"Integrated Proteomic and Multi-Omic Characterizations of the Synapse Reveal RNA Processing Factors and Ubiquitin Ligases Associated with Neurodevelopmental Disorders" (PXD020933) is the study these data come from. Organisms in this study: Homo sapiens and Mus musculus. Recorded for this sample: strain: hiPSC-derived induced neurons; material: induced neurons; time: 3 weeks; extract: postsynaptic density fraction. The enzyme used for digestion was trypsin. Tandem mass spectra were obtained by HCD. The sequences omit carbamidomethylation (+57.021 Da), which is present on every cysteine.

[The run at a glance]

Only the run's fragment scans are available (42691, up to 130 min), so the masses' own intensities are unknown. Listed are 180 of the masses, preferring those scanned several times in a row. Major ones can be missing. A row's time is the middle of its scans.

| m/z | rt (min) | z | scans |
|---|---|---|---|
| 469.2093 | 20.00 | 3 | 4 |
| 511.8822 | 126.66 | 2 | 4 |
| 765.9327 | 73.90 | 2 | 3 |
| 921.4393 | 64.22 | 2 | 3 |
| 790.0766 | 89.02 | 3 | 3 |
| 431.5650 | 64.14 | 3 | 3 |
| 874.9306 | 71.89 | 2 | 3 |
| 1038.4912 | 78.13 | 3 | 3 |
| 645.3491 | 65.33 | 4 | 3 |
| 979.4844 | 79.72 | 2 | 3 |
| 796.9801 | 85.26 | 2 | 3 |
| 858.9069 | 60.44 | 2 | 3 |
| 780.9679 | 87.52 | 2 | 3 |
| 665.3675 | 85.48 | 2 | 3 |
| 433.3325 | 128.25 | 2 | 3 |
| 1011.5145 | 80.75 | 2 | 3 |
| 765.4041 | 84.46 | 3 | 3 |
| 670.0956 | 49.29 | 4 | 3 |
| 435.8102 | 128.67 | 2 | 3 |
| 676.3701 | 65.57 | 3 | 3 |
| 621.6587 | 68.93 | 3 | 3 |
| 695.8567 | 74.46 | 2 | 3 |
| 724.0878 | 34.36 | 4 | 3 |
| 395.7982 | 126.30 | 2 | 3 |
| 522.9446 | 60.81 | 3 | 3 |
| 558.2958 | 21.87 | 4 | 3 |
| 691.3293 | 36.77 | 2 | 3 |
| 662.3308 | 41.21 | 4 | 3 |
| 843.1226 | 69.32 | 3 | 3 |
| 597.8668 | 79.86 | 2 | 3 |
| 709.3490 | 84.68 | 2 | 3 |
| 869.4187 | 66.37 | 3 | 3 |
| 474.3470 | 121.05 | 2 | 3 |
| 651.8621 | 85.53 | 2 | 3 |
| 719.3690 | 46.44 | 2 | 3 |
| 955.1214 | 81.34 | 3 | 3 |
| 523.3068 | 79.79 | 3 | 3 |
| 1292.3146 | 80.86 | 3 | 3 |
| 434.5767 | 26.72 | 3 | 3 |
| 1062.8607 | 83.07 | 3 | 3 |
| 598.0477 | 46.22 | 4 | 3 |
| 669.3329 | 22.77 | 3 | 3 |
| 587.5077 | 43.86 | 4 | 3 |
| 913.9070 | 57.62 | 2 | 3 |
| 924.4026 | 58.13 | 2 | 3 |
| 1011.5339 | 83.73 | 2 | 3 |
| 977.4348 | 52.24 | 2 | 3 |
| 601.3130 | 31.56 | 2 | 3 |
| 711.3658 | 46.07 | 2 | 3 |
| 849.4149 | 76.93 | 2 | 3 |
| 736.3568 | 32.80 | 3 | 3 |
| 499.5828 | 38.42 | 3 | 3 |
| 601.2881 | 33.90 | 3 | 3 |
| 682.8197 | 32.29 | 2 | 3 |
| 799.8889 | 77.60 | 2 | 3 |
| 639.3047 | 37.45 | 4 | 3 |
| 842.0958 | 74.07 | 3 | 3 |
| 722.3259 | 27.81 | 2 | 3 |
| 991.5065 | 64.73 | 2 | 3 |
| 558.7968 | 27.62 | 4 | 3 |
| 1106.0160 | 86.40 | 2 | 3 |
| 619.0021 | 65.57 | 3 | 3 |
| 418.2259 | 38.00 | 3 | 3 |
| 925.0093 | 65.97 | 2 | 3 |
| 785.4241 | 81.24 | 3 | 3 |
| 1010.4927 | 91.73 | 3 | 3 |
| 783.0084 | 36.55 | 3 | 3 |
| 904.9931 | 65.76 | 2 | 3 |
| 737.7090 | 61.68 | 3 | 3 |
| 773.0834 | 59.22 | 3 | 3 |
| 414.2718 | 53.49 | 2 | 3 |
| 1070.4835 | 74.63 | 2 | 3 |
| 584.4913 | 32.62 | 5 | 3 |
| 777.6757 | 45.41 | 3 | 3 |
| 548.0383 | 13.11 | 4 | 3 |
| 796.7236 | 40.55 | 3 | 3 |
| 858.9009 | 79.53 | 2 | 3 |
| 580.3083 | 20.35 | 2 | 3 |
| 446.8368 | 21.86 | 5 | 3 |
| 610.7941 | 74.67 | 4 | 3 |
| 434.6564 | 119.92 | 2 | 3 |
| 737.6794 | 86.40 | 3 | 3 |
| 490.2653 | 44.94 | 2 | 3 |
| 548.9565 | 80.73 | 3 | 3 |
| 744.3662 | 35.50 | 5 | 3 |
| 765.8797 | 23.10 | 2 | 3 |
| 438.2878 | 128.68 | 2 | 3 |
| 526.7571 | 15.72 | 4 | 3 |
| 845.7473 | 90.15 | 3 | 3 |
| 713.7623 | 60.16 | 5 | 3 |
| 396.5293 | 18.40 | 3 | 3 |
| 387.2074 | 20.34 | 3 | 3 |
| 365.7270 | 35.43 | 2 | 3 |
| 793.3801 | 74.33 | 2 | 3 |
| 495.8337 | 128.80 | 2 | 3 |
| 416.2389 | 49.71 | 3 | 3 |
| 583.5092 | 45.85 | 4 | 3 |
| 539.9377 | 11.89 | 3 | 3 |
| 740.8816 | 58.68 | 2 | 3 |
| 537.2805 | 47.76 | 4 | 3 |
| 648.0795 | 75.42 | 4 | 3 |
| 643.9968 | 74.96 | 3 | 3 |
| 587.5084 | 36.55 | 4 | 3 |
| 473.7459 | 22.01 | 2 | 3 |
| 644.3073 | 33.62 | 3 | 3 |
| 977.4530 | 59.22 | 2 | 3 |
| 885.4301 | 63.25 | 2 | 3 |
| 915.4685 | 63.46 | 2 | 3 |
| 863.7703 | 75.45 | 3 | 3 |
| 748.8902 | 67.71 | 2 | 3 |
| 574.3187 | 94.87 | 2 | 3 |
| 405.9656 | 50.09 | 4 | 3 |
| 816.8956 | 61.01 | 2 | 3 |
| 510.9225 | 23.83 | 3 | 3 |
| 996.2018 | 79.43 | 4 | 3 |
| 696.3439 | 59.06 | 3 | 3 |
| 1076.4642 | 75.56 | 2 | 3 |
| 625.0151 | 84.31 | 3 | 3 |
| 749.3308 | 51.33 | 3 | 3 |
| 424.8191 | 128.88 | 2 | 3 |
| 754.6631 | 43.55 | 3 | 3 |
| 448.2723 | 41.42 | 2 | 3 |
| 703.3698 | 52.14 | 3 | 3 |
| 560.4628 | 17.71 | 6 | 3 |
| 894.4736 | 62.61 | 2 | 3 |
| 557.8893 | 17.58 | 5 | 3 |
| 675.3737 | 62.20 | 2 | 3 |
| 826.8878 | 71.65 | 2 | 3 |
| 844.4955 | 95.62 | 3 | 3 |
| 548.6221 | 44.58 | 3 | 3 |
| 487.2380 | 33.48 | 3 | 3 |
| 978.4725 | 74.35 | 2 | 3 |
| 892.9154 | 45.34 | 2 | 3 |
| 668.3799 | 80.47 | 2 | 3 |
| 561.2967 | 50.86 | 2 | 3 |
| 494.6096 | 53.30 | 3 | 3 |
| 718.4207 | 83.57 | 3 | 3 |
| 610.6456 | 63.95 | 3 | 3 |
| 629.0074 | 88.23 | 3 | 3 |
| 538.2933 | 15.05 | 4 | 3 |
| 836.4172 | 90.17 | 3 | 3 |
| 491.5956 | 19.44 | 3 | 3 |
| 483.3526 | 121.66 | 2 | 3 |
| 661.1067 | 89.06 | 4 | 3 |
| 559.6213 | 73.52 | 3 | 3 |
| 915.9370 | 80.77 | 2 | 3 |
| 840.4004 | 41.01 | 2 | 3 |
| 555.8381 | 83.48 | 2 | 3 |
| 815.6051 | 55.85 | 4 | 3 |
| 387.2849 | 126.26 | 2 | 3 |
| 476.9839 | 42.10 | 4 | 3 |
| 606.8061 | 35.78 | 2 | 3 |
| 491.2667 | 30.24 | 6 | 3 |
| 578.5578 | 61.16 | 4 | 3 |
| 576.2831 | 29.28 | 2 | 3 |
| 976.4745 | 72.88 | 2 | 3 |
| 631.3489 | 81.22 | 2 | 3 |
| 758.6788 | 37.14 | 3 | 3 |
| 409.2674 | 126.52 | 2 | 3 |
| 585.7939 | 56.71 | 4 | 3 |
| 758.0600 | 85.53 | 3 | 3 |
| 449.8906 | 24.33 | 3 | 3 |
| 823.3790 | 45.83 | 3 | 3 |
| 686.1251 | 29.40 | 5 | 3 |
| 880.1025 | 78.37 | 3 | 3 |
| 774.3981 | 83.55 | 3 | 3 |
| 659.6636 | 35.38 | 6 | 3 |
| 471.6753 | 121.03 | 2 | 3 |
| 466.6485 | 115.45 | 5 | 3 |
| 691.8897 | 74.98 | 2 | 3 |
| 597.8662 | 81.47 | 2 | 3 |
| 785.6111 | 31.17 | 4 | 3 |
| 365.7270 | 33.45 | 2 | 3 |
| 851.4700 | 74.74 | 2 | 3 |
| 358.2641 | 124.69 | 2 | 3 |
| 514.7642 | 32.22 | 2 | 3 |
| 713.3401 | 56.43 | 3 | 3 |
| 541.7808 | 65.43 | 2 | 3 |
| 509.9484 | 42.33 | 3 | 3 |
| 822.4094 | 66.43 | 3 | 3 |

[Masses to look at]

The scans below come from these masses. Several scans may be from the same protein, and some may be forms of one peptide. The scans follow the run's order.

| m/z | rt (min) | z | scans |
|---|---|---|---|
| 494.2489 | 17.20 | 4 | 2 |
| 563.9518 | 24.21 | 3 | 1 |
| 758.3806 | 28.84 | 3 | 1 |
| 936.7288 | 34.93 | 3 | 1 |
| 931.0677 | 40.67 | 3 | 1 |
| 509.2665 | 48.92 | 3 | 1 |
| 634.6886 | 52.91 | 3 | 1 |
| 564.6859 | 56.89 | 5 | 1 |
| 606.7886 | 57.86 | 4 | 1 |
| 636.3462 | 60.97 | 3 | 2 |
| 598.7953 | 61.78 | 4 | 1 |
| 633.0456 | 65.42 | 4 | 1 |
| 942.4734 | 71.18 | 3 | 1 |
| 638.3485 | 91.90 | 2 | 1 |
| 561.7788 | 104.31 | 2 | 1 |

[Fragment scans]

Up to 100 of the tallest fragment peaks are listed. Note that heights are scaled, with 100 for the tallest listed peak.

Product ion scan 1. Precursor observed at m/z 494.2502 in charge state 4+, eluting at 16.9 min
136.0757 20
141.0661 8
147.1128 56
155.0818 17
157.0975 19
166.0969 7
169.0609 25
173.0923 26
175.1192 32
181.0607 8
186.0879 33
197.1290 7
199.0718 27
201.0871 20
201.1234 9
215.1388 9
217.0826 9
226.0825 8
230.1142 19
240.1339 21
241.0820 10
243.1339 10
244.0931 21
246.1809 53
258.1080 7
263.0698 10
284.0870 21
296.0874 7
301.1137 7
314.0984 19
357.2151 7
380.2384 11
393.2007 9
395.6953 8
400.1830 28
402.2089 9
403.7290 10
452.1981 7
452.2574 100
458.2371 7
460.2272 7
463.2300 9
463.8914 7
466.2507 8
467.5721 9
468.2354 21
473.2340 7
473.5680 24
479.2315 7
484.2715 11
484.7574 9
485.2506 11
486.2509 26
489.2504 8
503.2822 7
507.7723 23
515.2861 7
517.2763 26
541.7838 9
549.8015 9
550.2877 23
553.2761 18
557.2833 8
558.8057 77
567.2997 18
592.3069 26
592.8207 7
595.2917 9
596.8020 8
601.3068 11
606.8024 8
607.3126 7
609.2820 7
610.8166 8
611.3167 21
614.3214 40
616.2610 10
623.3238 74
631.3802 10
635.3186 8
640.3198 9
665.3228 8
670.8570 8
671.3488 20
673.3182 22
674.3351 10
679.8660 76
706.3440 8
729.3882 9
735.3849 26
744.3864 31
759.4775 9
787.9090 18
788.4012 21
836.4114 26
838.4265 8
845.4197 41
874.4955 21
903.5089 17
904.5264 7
What it could be: {"VGQDSELENQDKKQEVK": "99%"}
Protein: Cytoplasmic dynein 1 intermediate chain 1 (DYNC1I1, O14576)
What each peak is: 147.11: y1; 157.10: b2; 186.09: int. GQ; 199.07: int. SE-H2O; 215.14: int. EL-CO; 217.08: int. SE; 230.11: int. QE-CO; 243.13: int. EL; 244.09: int. QD; 246.18: y2; 258.11: int. QE; 301.11: int. GQD; 357.22: y3-H2O; 380.24: y6^2+; 400.18: b4; 486.25: y4-NH3; 503.28: y4; 549.80: y9-H2O^2+; 550.29: y9-NH3^2+; 558.81: y9^2+; 614.32: y10-H2O^2+; 616.26: b6; 623.32: y10^2+; 631.38: y5; 670.86: y11-H2O^2+; 671.35: y11-NH3^2+; 679.87: y11^2+; 735.38: y12-H2O^2+; 744.39: y12^2+; 759.48: y6; 787.91: y13^2+; 836.41: y14-H2O^2+; 845.42: y14^2+; 874.50: y7

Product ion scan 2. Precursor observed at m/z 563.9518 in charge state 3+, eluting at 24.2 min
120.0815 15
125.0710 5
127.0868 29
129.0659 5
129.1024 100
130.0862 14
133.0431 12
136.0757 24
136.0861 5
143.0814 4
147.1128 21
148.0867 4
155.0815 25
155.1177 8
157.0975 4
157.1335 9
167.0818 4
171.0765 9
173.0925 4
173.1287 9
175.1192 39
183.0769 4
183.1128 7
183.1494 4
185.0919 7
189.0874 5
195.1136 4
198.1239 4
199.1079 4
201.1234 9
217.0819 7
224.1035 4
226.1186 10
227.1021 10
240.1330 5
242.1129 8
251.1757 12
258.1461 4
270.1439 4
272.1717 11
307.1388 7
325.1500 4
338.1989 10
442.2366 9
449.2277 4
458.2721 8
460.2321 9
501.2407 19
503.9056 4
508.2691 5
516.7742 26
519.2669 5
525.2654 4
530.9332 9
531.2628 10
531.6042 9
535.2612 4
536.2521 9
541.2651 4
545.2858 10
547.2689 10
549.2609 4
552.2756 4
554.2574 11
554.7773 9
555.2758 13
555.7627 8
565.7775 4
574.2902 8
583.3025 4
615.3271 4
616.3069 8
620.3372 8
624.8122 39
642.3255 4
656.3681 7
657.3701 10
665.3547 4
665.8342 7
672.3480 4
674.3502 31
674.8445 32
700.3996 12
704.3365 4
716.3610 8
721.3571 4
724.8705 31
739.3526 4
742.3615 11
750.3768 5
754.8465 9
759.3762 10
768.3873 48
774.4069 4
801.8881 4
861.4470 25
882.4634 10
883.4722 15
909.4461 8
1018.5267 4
What it could be: {"GPSTVTDLEDTKRDR": "99%"}
Protein: AP-2 complex subunit alpha-2 (AP2A2, O94973)
What each peak is: 127.09: a2; 155.08: b2; 175.12: y1; 224.10: b3-H2O; 242.11: b3; 325.15: b4-H2O; 338.20: y5^2+; 460.23: y7^2+; 516.77: y8^2+; 525.27: b6-H2O; 565.78: y9-NH3^2+; 574.29: y9^2+; 624.81: y10^2+; 665.83: y11-NH3^2+; 674.35: y11^2+; 716.36: y12-NH3^2+; 724.87: y12^2+; 759.38: y13-H2O^2+; 768.39: y13^2+

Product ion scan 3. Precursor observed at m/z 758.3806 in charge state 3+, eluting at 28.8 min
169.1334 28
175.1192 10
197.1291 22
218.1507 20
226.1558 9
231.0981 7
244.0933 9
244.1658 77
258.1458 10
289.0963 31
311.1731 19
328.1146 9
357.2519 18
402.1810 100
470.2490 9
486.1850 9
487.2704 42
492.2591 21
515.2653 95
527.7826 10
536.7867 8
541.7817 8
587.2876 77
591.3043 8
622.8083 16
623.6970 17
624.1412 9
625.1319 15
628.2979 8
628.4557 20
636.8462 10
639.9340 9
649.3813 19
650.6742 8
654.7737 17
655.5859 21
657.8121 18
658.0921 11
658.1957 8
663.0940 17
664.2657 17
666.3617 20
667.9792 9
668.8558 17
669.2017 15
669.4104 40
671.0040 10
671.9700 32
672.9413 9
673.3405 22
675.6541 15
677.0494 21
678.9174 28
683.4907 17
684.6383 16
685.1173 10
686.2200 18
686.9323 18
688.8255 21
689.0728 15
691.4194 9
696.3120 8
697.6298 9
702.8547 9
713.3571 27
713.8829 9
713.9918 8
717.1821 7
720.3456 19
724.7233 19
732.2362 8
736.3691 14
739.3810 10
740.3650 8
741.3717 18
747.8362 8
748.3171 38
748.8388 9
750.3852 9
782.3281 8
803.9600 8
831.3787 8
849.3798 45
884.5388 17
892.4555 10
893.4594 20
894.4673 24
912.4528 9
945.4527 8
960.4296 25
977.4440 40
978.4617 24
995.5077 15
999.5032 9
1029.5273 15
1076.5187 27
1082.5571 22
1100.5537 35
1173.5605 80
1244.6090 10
What it could be: {"ETDQKKEAVAPVQEESDLEK": "90%"}
Protein: Cytoplasmic dynein 1 intermediate chain 2 (DYNC1I2, Q13409)
What each peak is: 231.10: b2; 258.15: y2-H2O; 328.11: b3-H2O; 515.27: b9^2+; 541.78: b10-H2O^2+; 587.29: y10^2+; 591.30: y5; 622.81: y11^2+; 713.36: b6-NH3; 720.35: y6; 831.38: y7-H2O; 849.38: y7; 912.45: b8-H2O; 960.43: y8-NH3; 977.44: y8; 999.50: b18^2+; 1029.53: b9; 1076.52: y9; 1082.56: b10-H2O; 1100.55: b10; 1173.56: y10; 1244.61: y11

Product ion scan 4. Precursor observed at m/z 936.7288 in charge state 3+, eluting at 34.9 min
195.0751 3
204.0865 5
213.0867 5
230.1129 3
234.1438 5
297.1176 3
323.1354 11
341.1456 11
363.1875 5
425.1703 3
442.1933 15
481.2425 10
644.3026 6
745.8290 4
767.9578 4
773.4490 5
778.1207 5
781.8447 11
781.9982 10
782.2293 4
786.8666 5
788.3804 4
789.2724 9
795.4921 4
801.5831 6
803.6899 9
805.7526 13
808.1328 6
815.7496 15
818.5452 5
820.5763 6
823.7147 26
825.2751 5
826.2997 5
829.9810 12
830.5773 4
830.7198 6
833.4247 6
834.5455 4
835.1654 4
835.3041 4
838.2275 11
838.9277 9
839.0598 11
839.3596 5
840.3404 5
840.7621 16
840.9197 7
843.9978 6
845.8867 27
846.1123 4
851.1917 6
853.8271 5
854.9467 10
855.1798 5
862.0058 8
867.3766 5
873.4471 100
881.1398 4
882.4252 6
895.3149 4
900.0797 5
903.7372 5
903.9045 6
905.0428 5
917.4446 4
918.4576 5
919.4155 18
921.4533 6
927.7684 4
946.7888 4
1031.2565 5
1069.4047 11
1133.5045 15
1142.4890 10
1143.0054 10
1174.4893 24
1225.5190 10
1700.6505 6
What it could be: {"ETQTPLATHQSEEDEEDEEM[+15.9949]VESK via the M+1 peak": "90%"}
Protein: Cytoplasmic dynein 1 intermediate chain 1 (DYNC1I1, O14576)
What each peak is: 213.09: b2-H2O; 234.14: y2; 341.15: b3-H2O; 363.19: y3; 442.19: b4-H2O; 481.24: b9-H2O^2+; 867.38: y7; 1069.40: y18^2+; 1142.49: y20-CH4SO^2+; 1174.49: y20^2+; 1700.65: y14

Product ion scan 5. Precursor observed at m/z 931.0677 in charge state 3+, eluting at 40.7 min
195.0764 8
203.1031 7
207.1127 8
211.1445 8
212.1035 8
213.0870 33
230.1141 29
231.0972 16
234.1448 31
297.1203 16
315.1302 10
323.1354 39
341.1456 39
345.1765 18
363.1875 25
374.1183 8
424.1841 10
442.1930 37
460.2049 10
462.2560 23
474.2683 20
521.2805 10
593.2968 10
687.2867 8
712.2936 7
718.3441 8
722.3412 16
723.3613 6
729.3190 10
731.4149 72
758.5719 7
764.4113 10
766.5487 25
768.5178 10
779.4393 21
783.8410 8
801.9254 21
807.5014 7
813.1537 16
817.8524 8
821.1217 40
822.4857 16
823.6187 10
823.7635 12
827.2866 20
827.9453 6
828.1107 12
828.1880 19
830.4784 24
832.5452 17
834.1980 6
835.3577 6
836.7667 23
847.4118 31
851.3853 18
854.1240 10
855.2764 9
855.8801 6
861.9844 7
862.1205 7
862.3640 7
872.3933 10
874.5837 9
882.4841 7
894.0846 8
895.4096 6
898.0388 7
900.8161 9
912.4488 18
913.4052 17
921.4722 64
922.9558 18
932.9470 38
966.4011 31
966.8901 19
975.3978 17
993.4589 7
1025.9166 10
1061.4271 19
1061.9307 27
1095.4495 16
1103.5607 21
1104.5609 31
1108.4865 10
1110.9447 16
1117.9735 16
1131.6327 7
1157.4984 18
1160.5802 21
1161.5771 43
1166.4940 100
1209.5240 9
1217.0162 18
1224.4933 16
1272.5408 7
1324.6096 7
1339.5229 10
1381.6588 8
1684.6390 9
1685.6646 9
What it could be: {"ETQTPLATHQSEEDEEDEEMVESK": "99%"}
Protein: Cytoplasmic dynein 1 intermediate chain 1 (DYNC1I1, O14576)
What each peak is: 203.10: a2; 213.09: b2-H2O; 231.10: b2; 234.14: y2; 341.15: b3-H2O; 345.18: y3-H2O; 363.19: y3; 374.12: int. EED; 442.19: b4-H2O; 460.20: b4; 462.26: y4; 593.30: y5; 722.34: y6; 723.36: b7-H2O; 851.39: y7; 966.40: y8; 1025.92: y17^2+; 1061.43: y18^2+; 1061.93: y18^2+ M+1; 1095.45: y9; 1117.97: y19^2+; 1157.50: y20-H2O^2+; 1166.49: y20^2+; 1217.02: y21^2+; 1224.49: y10; 1272.54: y22-NH3^2+; 1339.52: y11; 1684.64: y14

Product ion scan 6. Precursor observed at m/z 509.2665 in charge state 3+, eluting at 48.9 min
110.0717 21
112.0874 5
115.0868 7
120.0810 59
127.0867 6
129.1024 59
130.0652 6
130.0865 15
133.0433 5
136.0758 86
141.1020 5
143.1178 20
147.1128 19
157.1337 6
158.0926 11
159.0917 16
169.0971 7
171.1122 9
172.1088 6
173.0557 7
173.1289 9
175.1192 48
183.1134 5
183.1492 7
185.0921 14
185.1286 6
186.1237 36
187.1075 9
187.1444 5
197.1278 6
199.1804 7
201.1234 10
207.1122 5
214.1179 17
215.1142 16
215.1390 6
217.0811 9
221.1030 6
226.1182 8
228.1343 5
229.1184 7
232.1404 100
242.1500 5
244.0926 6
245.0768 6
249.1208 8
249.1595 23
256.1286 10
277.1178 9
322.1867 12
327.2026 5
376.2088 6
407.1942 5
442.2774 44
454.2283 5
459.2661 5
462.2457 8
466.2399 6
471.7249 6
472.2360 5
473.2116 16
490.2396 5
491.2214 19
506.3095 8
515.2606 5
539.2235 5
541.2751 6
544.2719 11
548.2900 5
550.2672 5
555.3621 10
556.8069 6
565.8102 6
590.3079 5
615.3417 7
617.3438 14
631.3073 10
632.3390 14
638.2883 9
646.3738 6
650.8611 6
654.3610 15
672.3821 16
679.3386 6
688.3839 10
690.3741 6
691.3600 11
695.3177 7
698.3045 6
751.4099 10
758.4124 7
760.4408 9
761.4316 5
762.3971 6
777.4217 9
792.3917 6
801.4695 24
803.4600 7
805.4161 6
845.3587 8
What it could be: {"LLQCYPPPDPAVR": "90%"}
Protein: AP-2 complex subunit alpha-2 (AP2A2, O94973)
What each peak is: 112.09: imm R-NH3; 133.04: imm C(cam); 136.08: imm Y; 158.09: y1-NH3; 175.12: y1; 199.18: a2; 376.21: y7^2+; 442.28: y4; 515.26: b4; 654.36: y6; 751.41: y7

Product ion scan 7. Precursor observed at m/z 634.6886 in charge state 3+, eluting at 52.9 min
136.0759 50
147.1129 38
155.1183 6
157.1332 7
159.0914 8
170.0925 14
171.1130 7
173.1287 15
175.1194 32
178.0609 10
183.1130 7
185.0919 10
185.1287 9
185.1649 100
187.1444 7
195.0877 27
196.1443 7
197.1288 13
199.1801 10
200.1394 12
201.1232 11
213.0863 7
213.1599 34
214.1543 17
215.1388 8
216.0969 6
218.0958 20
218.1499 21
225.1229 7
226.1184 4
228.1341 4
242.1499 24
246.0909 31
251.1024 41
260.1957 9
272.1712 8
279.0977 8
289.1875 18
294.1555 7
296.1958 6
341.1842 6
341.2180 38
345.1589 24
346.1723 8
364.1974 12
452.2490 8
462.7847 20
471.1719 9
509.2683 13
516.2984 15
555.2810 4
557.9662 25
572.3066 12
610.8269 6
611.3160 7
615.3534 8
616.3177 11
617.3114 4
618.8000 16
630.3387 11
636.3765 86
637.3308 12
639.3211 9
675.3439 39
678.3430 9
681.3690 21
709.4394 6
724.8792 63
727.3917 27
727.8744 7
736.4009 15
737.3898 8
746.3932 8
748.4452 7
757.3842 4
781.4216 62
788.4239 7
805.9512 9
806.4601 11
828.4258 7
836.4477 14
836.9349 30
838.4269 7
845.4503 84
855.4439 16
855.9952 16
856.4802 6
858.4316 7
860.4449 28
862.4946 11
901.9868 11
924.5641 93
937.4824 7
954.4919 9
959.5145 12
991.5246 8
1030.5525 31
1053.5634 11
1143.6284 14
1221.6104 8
What it could be: {"VIQIVINRDDVQGYAAK": "99%"}
Protein: AP-2 complex subunit alpha-2 (AP2A2, O94973)
What each peak is: 136.08: imm Y; 147.11: y1; 185.16: a2; 200.14: y2-H2O; 201.12: y2-NH3; 213.16: b2; 218.15: y2; 289.19: y3; 341.22: b3; 452.25: y4; 509.27: y5; 618.80: y11^2+; 637.33: y6; 675.34: y12^2+; 724.88: y13^2+; 736.40: y7; 781.42: y14^2+; 836.45: y15-H2O^2+; 836.93: y15-NH3^2+; 845.45: y15^2+; 901.99: y16^2+

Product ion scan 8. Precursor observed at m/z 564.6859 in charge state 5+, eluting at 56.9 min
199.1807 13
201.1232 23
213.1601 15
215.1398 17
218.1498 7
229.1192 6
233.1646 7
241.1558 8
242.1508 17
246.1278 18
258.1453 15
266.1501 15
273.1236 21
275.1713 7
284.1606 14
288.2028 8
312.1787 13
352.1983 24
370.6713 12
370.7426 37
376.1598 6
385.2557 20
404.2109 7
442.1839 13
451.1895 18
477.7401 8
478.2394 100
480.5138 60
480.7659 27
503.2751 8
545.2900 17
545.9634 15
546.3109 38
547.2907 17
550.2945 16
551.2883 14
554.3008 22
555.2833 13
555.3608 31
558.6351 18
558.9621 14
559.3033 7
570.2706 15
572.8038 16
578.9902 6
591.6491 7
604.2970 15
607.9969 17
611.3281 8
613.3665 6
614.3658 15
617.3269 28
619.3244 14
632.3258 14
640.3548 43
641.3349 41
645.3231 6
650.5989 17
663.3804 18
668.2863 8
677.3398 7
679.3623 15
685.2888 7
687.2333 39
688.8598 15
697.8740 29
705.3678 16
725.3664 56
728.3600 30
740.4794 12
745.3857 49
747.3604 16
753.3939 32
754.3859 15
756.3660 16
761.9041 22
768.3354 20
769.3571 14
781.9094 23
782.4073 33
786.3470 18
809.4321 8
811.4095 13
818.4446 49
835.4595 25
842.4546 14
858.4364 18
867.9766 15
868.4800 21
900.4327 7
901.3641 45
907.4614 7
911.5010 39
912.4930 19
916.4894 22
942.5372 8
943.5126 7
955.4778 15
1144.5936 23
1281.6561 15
What it could be: {"TLHW[+31.9898]DTDPSVLQLHSDSDLGRGPIK": "90%"}
Protein: Cytoplasmic dynein 1 intermediate chain 2 (DYNC1I2, Q13409)
What each peak is: 215.14: b2; 266.15: int. PSV-H2O; 284.16: int. PSV; 352.20: b3; 370.74: y7^2+; 442.18: b7-H2O^2+; 451.19: b7^2+; 545.96: y15^3+; 570.27: b4; 572.80: y11^2+; 578.99: y16^3+; 608.00: y17^3+; 632.33: y12-H2O^2+; 640.35: y18^3+; 641.33: y12^2+; 685.29: b5; 688.86: y13-H2O^2+; 697.87: y13^2+; 740.48: y7; 753.39: y14-NH3^2+; 761.90: y14^2+; 768.34: b6-H2O; 786.35: b6; 809.43: y15-H2O^2+; 818.44: y15^2+; 867.98: y16^2+; 868.48: y16^2+ M+1; 901.36: b7; 911.50: y17^2+; 942.54: y9; 1144.59: y11; 1281.66: y12

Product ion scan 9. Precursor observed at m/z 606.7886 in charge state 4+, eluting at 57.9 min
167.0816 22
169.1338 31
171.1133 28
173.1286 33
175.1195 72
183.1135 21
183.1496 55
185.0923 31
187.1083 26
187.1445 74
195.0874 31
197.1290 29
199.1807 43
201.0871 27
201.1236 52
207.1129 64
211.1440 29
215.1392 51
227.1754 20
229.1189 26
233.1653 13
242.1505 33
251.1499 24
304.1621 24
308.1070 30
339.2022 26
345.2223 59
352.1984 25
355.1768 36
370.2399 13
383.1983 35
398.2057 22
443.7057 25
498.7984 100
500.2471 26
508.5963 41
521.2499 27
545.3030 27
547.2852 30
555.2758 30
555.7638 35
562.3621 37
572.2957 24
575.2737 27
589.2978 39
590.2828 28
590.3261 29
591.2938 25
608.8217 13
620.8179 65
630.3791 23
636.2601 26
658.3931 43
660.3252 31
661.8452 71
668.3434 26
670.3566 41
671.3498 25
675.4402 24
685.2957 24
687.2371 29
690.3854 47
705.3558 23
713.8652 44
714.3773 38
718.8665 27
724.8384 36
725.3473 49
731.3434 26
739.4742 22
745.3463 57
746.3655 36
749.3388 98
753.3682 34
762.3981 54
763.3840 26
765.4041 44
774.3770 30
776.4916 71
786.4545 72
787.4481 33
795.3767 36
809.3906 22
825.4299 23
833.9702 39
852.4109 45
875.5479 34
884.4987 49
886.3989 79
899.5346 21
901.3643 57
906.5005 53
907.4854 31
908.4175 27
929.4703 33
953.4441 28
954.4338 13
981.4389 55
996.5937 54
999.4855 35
Compared with scan 8, the neutral mass is about 395.27 Da lighter. The peaks in common include that scan's b2, b3, b5 and b7. Shifted by that mass, divided by the ion's charge: that scan's y11 to 749.34 (y7 here), y12 to 886.40 (y8 here), y12^2+ to 443.71 (y8^2+ here), y13^2+ to 500.25 (y9^2+ here), y15^2+ to 620.82 (y11^2+ here).
What it could be: {"TLHW[+31.9898]DTDPSVLQLHSDSDLGR": "85%"}
Protein: Cytoplasmic dynein 1 intermediate chain 2 (DYNC1I2, Q13409)
What each peak is: 175.12: y1; 187.14: a2; 197.13: b2-H2O; 215.14: b2; 345.22: y3; 352.20: b3; 443.71: y8^2+; 500.25: y9^2+; 508.60: y14^3+; 547.29: y5; 555.28: y10-H2O^2+; 555.76: y10-NH3^2+; 620.82: y11^2+; 661.85: y12-NH3^2+; 670.36: y12^2+; 685.30: b5; 705.36: y13-NH3^2+; 713.87: y13^2+; 731.34: y7-H2O; 749.34: y7; 762.40: y14^2+; 886.40: y8; 901.36: b7; 999.49: y9

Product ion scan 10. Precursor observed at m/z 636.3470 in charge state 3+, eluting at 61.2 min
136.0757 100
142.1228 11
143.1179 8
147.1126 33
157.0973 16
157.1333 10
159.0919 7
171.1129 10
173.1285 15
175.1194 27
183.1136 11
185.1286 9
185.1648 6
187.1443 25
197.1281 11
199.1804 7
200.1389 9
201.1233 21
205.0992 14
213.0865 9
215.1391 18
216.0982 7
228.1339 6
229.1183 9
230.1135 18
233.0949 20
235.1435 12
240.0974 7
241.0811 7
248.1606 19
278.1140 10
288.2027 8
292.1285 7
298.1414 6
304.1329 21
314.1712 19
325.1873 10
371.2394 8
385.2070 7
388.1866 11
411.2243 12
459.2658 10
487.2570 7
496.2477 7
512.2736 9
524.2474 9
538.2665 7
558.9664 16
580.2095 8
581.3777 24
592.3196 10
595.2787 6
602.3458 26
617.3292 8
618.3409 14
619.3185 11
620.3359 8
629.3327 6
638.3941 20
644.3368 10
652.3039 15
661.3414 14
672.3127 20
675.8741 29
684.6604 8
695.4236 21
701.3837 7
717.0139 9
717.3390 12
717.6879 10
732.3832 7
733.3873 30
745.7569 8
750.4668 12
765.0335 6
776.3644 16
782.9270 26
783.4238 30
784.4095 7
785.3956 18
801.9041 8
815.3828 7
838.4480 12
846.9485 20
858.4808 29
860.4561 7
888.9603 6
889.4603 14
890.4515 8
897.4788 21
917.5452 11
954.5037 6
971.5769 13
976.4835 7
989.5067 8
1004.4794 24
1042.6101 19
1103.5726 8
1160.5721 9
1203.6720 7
What it could be: {"ITQVDFPPREIVTYTK": "99%"}
Protein: Cytoplasmic dynein 1 intermediate chain 2 (DYNC1I2, Q13409)
What each peak is: 136.08: imm Y; 147.11: y1; 187.14: a2; 197.13: b2-H2O; 215.14: b2; 248.16: y2; 325.19: b3-H2O; 411.22: y3; 512.27: y4; 602.35: y10^2+; 675.87: y11^2+; 733.39: y12^2+; 782.93: y13^2+; 783.42: y13^2+ M+1; 838.45: y14-NH3^2+; 846.95: y14^2+; 888.96: y15-NH3^2+; 897.48: y15^2+; 1203.67: y10

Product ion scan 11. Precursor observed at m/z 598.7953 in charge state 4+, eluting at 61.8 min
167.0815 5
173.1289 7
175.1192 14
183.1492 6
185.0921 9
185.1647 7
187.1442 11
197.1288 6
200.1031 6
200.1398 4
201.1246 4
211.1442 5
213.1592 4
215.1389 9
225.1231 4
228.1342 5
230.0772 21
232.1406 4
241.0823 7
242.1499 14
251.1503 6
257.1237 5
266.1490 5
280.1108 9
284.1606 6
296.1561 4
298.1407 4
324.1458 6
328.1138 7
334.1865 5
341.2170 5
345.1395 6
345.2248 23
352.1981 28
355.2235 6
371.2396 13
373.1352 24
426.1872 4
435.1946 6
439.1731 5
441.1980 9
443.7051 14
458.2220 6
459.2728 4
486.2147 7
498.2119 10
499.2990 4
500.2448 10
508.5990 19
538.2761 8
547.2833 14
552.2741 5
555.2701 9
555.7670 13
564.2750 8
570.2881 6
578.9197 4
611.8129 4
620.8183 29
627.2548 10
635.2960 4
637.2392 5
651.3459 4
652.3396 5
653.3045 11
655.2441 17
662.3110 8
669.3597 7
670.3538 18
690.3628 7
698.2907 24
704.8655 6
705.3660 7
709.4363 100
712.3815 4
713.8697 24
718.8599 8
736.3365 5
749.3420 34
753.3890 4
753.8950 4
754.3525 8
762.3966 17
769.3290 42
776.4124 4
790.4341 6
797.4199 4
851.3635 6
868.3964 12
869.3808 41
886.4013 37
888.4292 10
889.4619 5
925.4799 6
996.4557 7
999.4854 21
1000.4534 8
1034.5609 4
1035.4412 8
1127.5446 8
Relative to scan 9, the neutral mass is about 31.97 Da lighter. Recurring here: that scan's y8^2+, y9, y9^2+, y11^2+, y12^2+, y13^2+, y14^2+ and y14^3+. Shifted by that mass: that scan's b7 to 869.38.
What it could be: {"TLHWDTDPSVLQLHSDSDLGR": "99%"}
Protein: Cytoplasmic dynein 1 intermediate chain 2 (DYNC1I2, Q13409)
What each peak is: 167.08: int. PS-H2O; 175.12: y1; 185.09: int. PS; 185.16: int. VL-CO; 187.14: a2; 197.13: b2-H2O; 213.16: int. VL; 215.14: b2; 232.14: y2; 242.15: int. LQ; 251.15: int. LH; 266.15: int. PSV-H2O; 284.16: int. PSV; 324.15: int. HW; 334.19: b3-H2O; 341.22: int. VLQ; 345.22: y3; 352.20: b3; 426.19: b7-H2O^2+; 435.19: b7^2+; 439.17: int. HWD; 443.71: y8^2+; 500.24: y9^2+; 508.60: y14^3+; 538.28: b4; 547.28: y5; 555.27: y10-H2O^2+; 555.77: y10-NH3^2+; 564.28: y10^2+; 611.81: y11-H2O^2+; 620.82: y11^2+; 635.30: b5-H2O; 653.30: b5; 662.31: y6; 670.35: y12^2+; 704.87: y13-H2O^2+; 705.37: y13-H2O^2+ M+1; 713.87: y13^2+; 736.34: b6-H2O; 749.34: y7; 753.39: y14-H2O^2+; 753.90: y14-H2O^2+ M+1; 754.35: b6; 762.40: y14^2+; 851.36: b7-H2O; 868.40: y8-H2O; 869.38: b7; 886.40: y8; 999.49: y9; 1127.54: y10
Another precursor seems to contribute: ELAQQVQQVAAEYCR, 3+, precursor 598.29. Ions: 498.21: y3; 570.29: b5; 627.25: y4; 669.36: b6; 698.29: y5; 769.33: y6; 797.42: b7; 925.48: b8; 996.46: y8

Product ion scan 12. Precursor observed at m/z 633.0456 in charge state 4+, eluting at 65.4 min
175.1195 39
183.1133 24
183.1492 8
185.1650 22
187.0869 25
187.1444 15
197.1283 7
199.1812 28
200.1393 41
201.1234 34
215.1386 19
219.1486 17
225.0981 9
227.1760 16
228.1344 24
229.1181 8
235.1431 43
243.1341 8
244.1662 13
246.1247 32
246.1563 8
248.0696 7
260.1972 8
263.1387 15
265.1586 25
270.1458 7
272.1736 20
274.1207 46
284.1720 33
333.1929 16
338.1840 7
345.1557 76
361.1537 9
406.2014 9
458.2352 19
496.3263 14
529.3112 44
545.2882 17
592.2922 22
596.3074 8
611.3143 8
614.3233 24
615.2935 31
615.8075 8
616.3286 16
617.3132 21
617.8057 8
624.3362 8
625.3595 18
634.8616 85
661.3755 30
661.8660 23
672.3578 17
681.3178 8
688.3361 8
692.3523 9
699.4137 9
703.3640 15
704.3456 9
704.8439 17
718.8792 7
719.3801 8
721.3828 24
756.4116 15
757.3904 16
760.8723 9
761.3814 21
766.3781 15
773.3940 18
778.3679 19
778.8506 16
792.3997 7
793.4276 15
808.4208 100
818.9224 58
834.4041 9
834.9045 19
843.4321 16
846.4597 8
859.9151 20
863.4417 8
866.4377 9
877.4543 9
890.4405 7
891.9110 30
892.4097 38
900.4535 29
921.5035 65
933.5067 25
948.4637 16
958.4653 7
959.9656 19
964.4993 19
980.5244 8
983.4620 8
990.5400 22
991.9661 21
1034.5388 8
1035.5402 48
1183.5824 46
What it could be: {"ICSWSLDM[+15.9949]LSHPQDSMELVHK": "99%"}
Protein: Cytoplasmic dynein 1 intermediate chain 2 (DYNC1I2, Q13409)
What each peak is: 246.12: a2; 274.12: b2; 284.17: y2; 361.15: b3; 496.33: y4; 592.29: y10^2+; 625.36: y5; 704.35: y12^2+; 756.41: y6; 760.87: y13^2+; 834.40: y14^2+; 843.43: y7; 859.92: y15-CH4SO^2+; 891.91: y15^2+; 892.41: y15^2+ M+1; 948.46: y16^2+; 958.47: y8; 959.97: y17-CH4SO^2+; 983.46: y17-NH3^2+; 991.97: y17^2+; 1183.58: y10

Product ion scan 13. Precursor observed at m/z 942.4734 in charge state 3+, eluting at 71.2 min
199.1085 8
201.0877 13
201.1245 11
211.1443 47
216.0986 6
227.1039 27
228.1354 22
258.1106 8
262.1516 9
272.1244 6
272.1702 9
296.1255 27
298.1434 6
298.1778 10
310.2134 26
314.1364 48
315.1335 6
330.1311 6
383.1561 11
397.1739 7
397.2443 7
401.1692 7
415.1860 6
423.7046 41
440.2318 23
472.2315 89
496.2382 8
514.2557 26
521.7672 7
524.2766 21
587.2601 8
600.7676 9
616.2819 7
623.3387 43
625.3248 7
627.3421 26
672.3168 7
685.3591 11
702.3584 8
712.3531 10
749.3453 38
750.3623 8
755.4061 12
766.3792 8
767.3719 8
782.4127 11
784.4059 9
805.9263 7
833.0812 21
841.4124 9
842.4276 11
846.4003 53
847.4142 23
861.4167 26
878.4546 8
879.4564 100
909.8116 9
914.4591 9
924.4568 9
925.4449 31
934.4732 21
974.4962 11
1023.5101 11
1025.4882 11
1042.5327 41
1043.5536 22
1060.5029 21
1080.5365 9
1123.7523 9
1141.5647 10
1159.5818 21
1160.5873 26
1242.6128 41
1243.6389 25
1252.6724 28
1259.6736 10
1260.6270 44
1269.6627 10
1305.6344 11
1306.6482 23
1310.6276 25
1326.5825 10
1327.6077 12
What it could be: {"EAEALLQSM[+15.9949]GLTPESPIVPPPM[+15.9949]SPSSK": "99%"}
Protein: a variant or close relative of Cytoplasmic dynein 1 intermediate chain 2 (DYNC1I2, Q13409)
What each peak is: 201.09: b2; 272.12: int. AEA; 296.13: int. PES-H2O; 298.18: int. SPI; 310.21: int. PIV; 314.14: int. PES; 330.13: b3; 383.16: b4-H2O; 397.24: int. SPIV; 401.17: b4; 415.19: y8-NH3^2+; 423.70: y8^2+; 440.23: y9-CH4SO^2+; 472.23: y9^2+; 496.24: b5-H2O; 514.26: b5; 521.77: y10^2+; 524.28: int. PESPI; 623.34: int. PESPIV; 627.34: b6; 685.36: y7-CH4SO; 749.35: y7; 755.41: b7; 782.41: y8-CH4SO; 842.43: b8; 846.40: y8; 879.46: y9-CH4SO; 925.44: y9-H2O; 1025.49: y10-NH3; 1042.53: y10; 1141.56: b11-H2O; 1159.58: b11; 1160.59: b11 M+1; 1242.61: b12-H2O; 1252.67: y12; 1260.63: b12

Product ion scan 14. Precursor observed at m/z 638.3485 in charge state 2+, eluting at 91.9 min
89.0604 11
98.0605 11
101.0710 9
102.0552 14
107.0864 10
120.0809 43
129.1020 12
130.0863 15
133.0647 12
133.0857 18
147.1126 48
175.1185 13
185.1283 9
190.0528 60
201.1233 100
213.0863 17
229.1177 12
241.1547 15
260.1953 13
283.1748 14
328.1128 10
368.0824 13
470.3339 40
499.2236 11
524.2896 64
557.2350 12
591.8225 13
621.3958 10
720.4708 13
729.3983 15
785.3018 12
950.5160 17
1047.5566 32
What it could be: {"DLPDDVLTFIK": "99%"}
Protein: Semaphorin-6C (SEMA6C, Q9H3T2)
What each peak is: 120.08: imm F; 129.10: y1-H2O; 130.09: y1-NH3; 147.11: y1; 201.12: a2; 213.09: int. PD; 229.12: b2; 260.20: y2; 328.11: int. PDD; 524.29: y9^2+; 621.40: y5; 720.47: y6; 950.52: y8

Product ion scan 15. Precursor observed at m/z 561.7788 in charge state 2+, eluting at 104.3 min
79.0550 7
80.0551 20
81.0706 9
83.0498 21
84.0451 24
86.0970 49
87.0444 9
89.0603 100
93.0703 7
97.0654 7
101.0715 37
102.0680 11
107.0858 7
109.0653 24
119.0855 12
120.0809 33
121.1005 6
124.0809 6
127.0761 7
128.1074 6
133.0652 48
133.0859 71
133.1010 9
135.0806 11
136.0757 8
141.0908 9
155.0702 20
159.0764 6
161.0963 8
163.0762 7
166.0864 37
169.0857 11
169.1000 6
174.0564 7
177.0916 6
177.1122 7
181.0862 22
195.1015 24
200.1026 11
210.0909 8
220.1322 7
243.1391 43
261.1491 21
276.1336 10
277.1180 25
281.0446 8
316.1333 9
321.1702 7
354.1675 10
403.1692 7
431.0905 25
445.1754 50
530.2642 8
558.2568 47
What it could be: {"[+42.0106]-LCELLSAQF": "90%"}
Protein: AP-2 complex subunit alpha-2 (AP2A2, O94973)
What each peak is: 84.05: imm E-H2O; 86.10: imm L/I; 101.07: imm Q; 120.08: imm F; 128.11: a1; 166.09: y1; 276.13: y2-H2O; 277.12: y2-NH3; 316.13: b2; 445.18: b3; 530.26: a4; 558.26: b4

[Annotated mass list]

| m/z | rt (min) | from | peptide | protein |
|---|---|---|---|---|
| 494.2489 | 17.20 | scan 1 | VGQDSELENQDKKQEVK | DYNC1I1 |
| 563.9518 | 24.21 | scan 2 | GPSTVTDLEDTKRDR | AP2A2 |
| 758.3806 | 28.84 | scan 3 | ETDQKKEAVAPVQEESDLEK | DYNC1I2 |
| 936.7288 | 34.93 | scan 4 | ETQTPLATHQSEEDEEDEEM[+15.9949]VESK via the M+1 peak | DYNC1I1 |
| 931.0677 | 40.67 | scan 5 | ETQTPLATHQSEEDEEDEEMVESK | DYNC1I1 |
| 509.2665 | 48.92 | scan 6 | LLQCYPPPDPAVR | AP2A2 |
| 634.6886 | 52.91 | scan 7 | VIQIVINRDDVQGYAAK | AP2A2 |
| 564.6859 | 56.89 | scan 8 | TLHW[+31.9898]DTDPSVLQLHSDSDLGRGPIK | DYNC1I2 |
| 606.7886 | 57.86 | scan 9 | TLHW[+31.9898]DTDPSVLQLHSDSDLGR | DYNC1I2 |
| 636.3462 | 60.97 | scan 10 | ITQVDFPPREIVTYTK | DYNC1I2 |
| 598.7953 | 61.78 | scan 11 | TLHWDTDPSVLQLHSDSDLGR | DYNC1I2 |
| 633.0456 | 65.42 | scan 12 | ICSWSLDM[+15.9949]LSHPQDSMELVHK | DYNC1I2 |
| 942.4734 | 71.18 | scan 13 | EAEALLQSM[+15.9949]GLTPESPIVPPPM[+15.9949]SPSSK | a variant or close relative of DYNC1I2 |
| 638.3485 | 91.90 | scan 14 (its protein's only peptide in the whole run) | DLPDDVLTFIK | SEMA6C (rests on one peptide) |
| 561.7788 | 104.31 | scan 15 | [+42.0106]-LCELLSAQF | AP2A2 |

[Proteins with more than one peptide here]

- Scans 1, 4 and 5: 2 peptides of Cytoplasmic dynein 1 intermediate chain 1 (DYNC1I1, O14576). These scans cover residues 169-209 of its 645 residues.
- Scans 2, 6, 7 and 15: 4 peptides of AP-2 complex subunit alpha-2 (AP2A2, O94973). These scans cover residues 264-276, 464-480, 620-634 and 931-939 of its 939 residues.
- Scans 3, 8, 9, 10, 11, 12 and 13: 6 peptides of Cytoplasmic dynein 1 intermediate chain 2 (DYNC1I2, Q13409) or of its close relatives.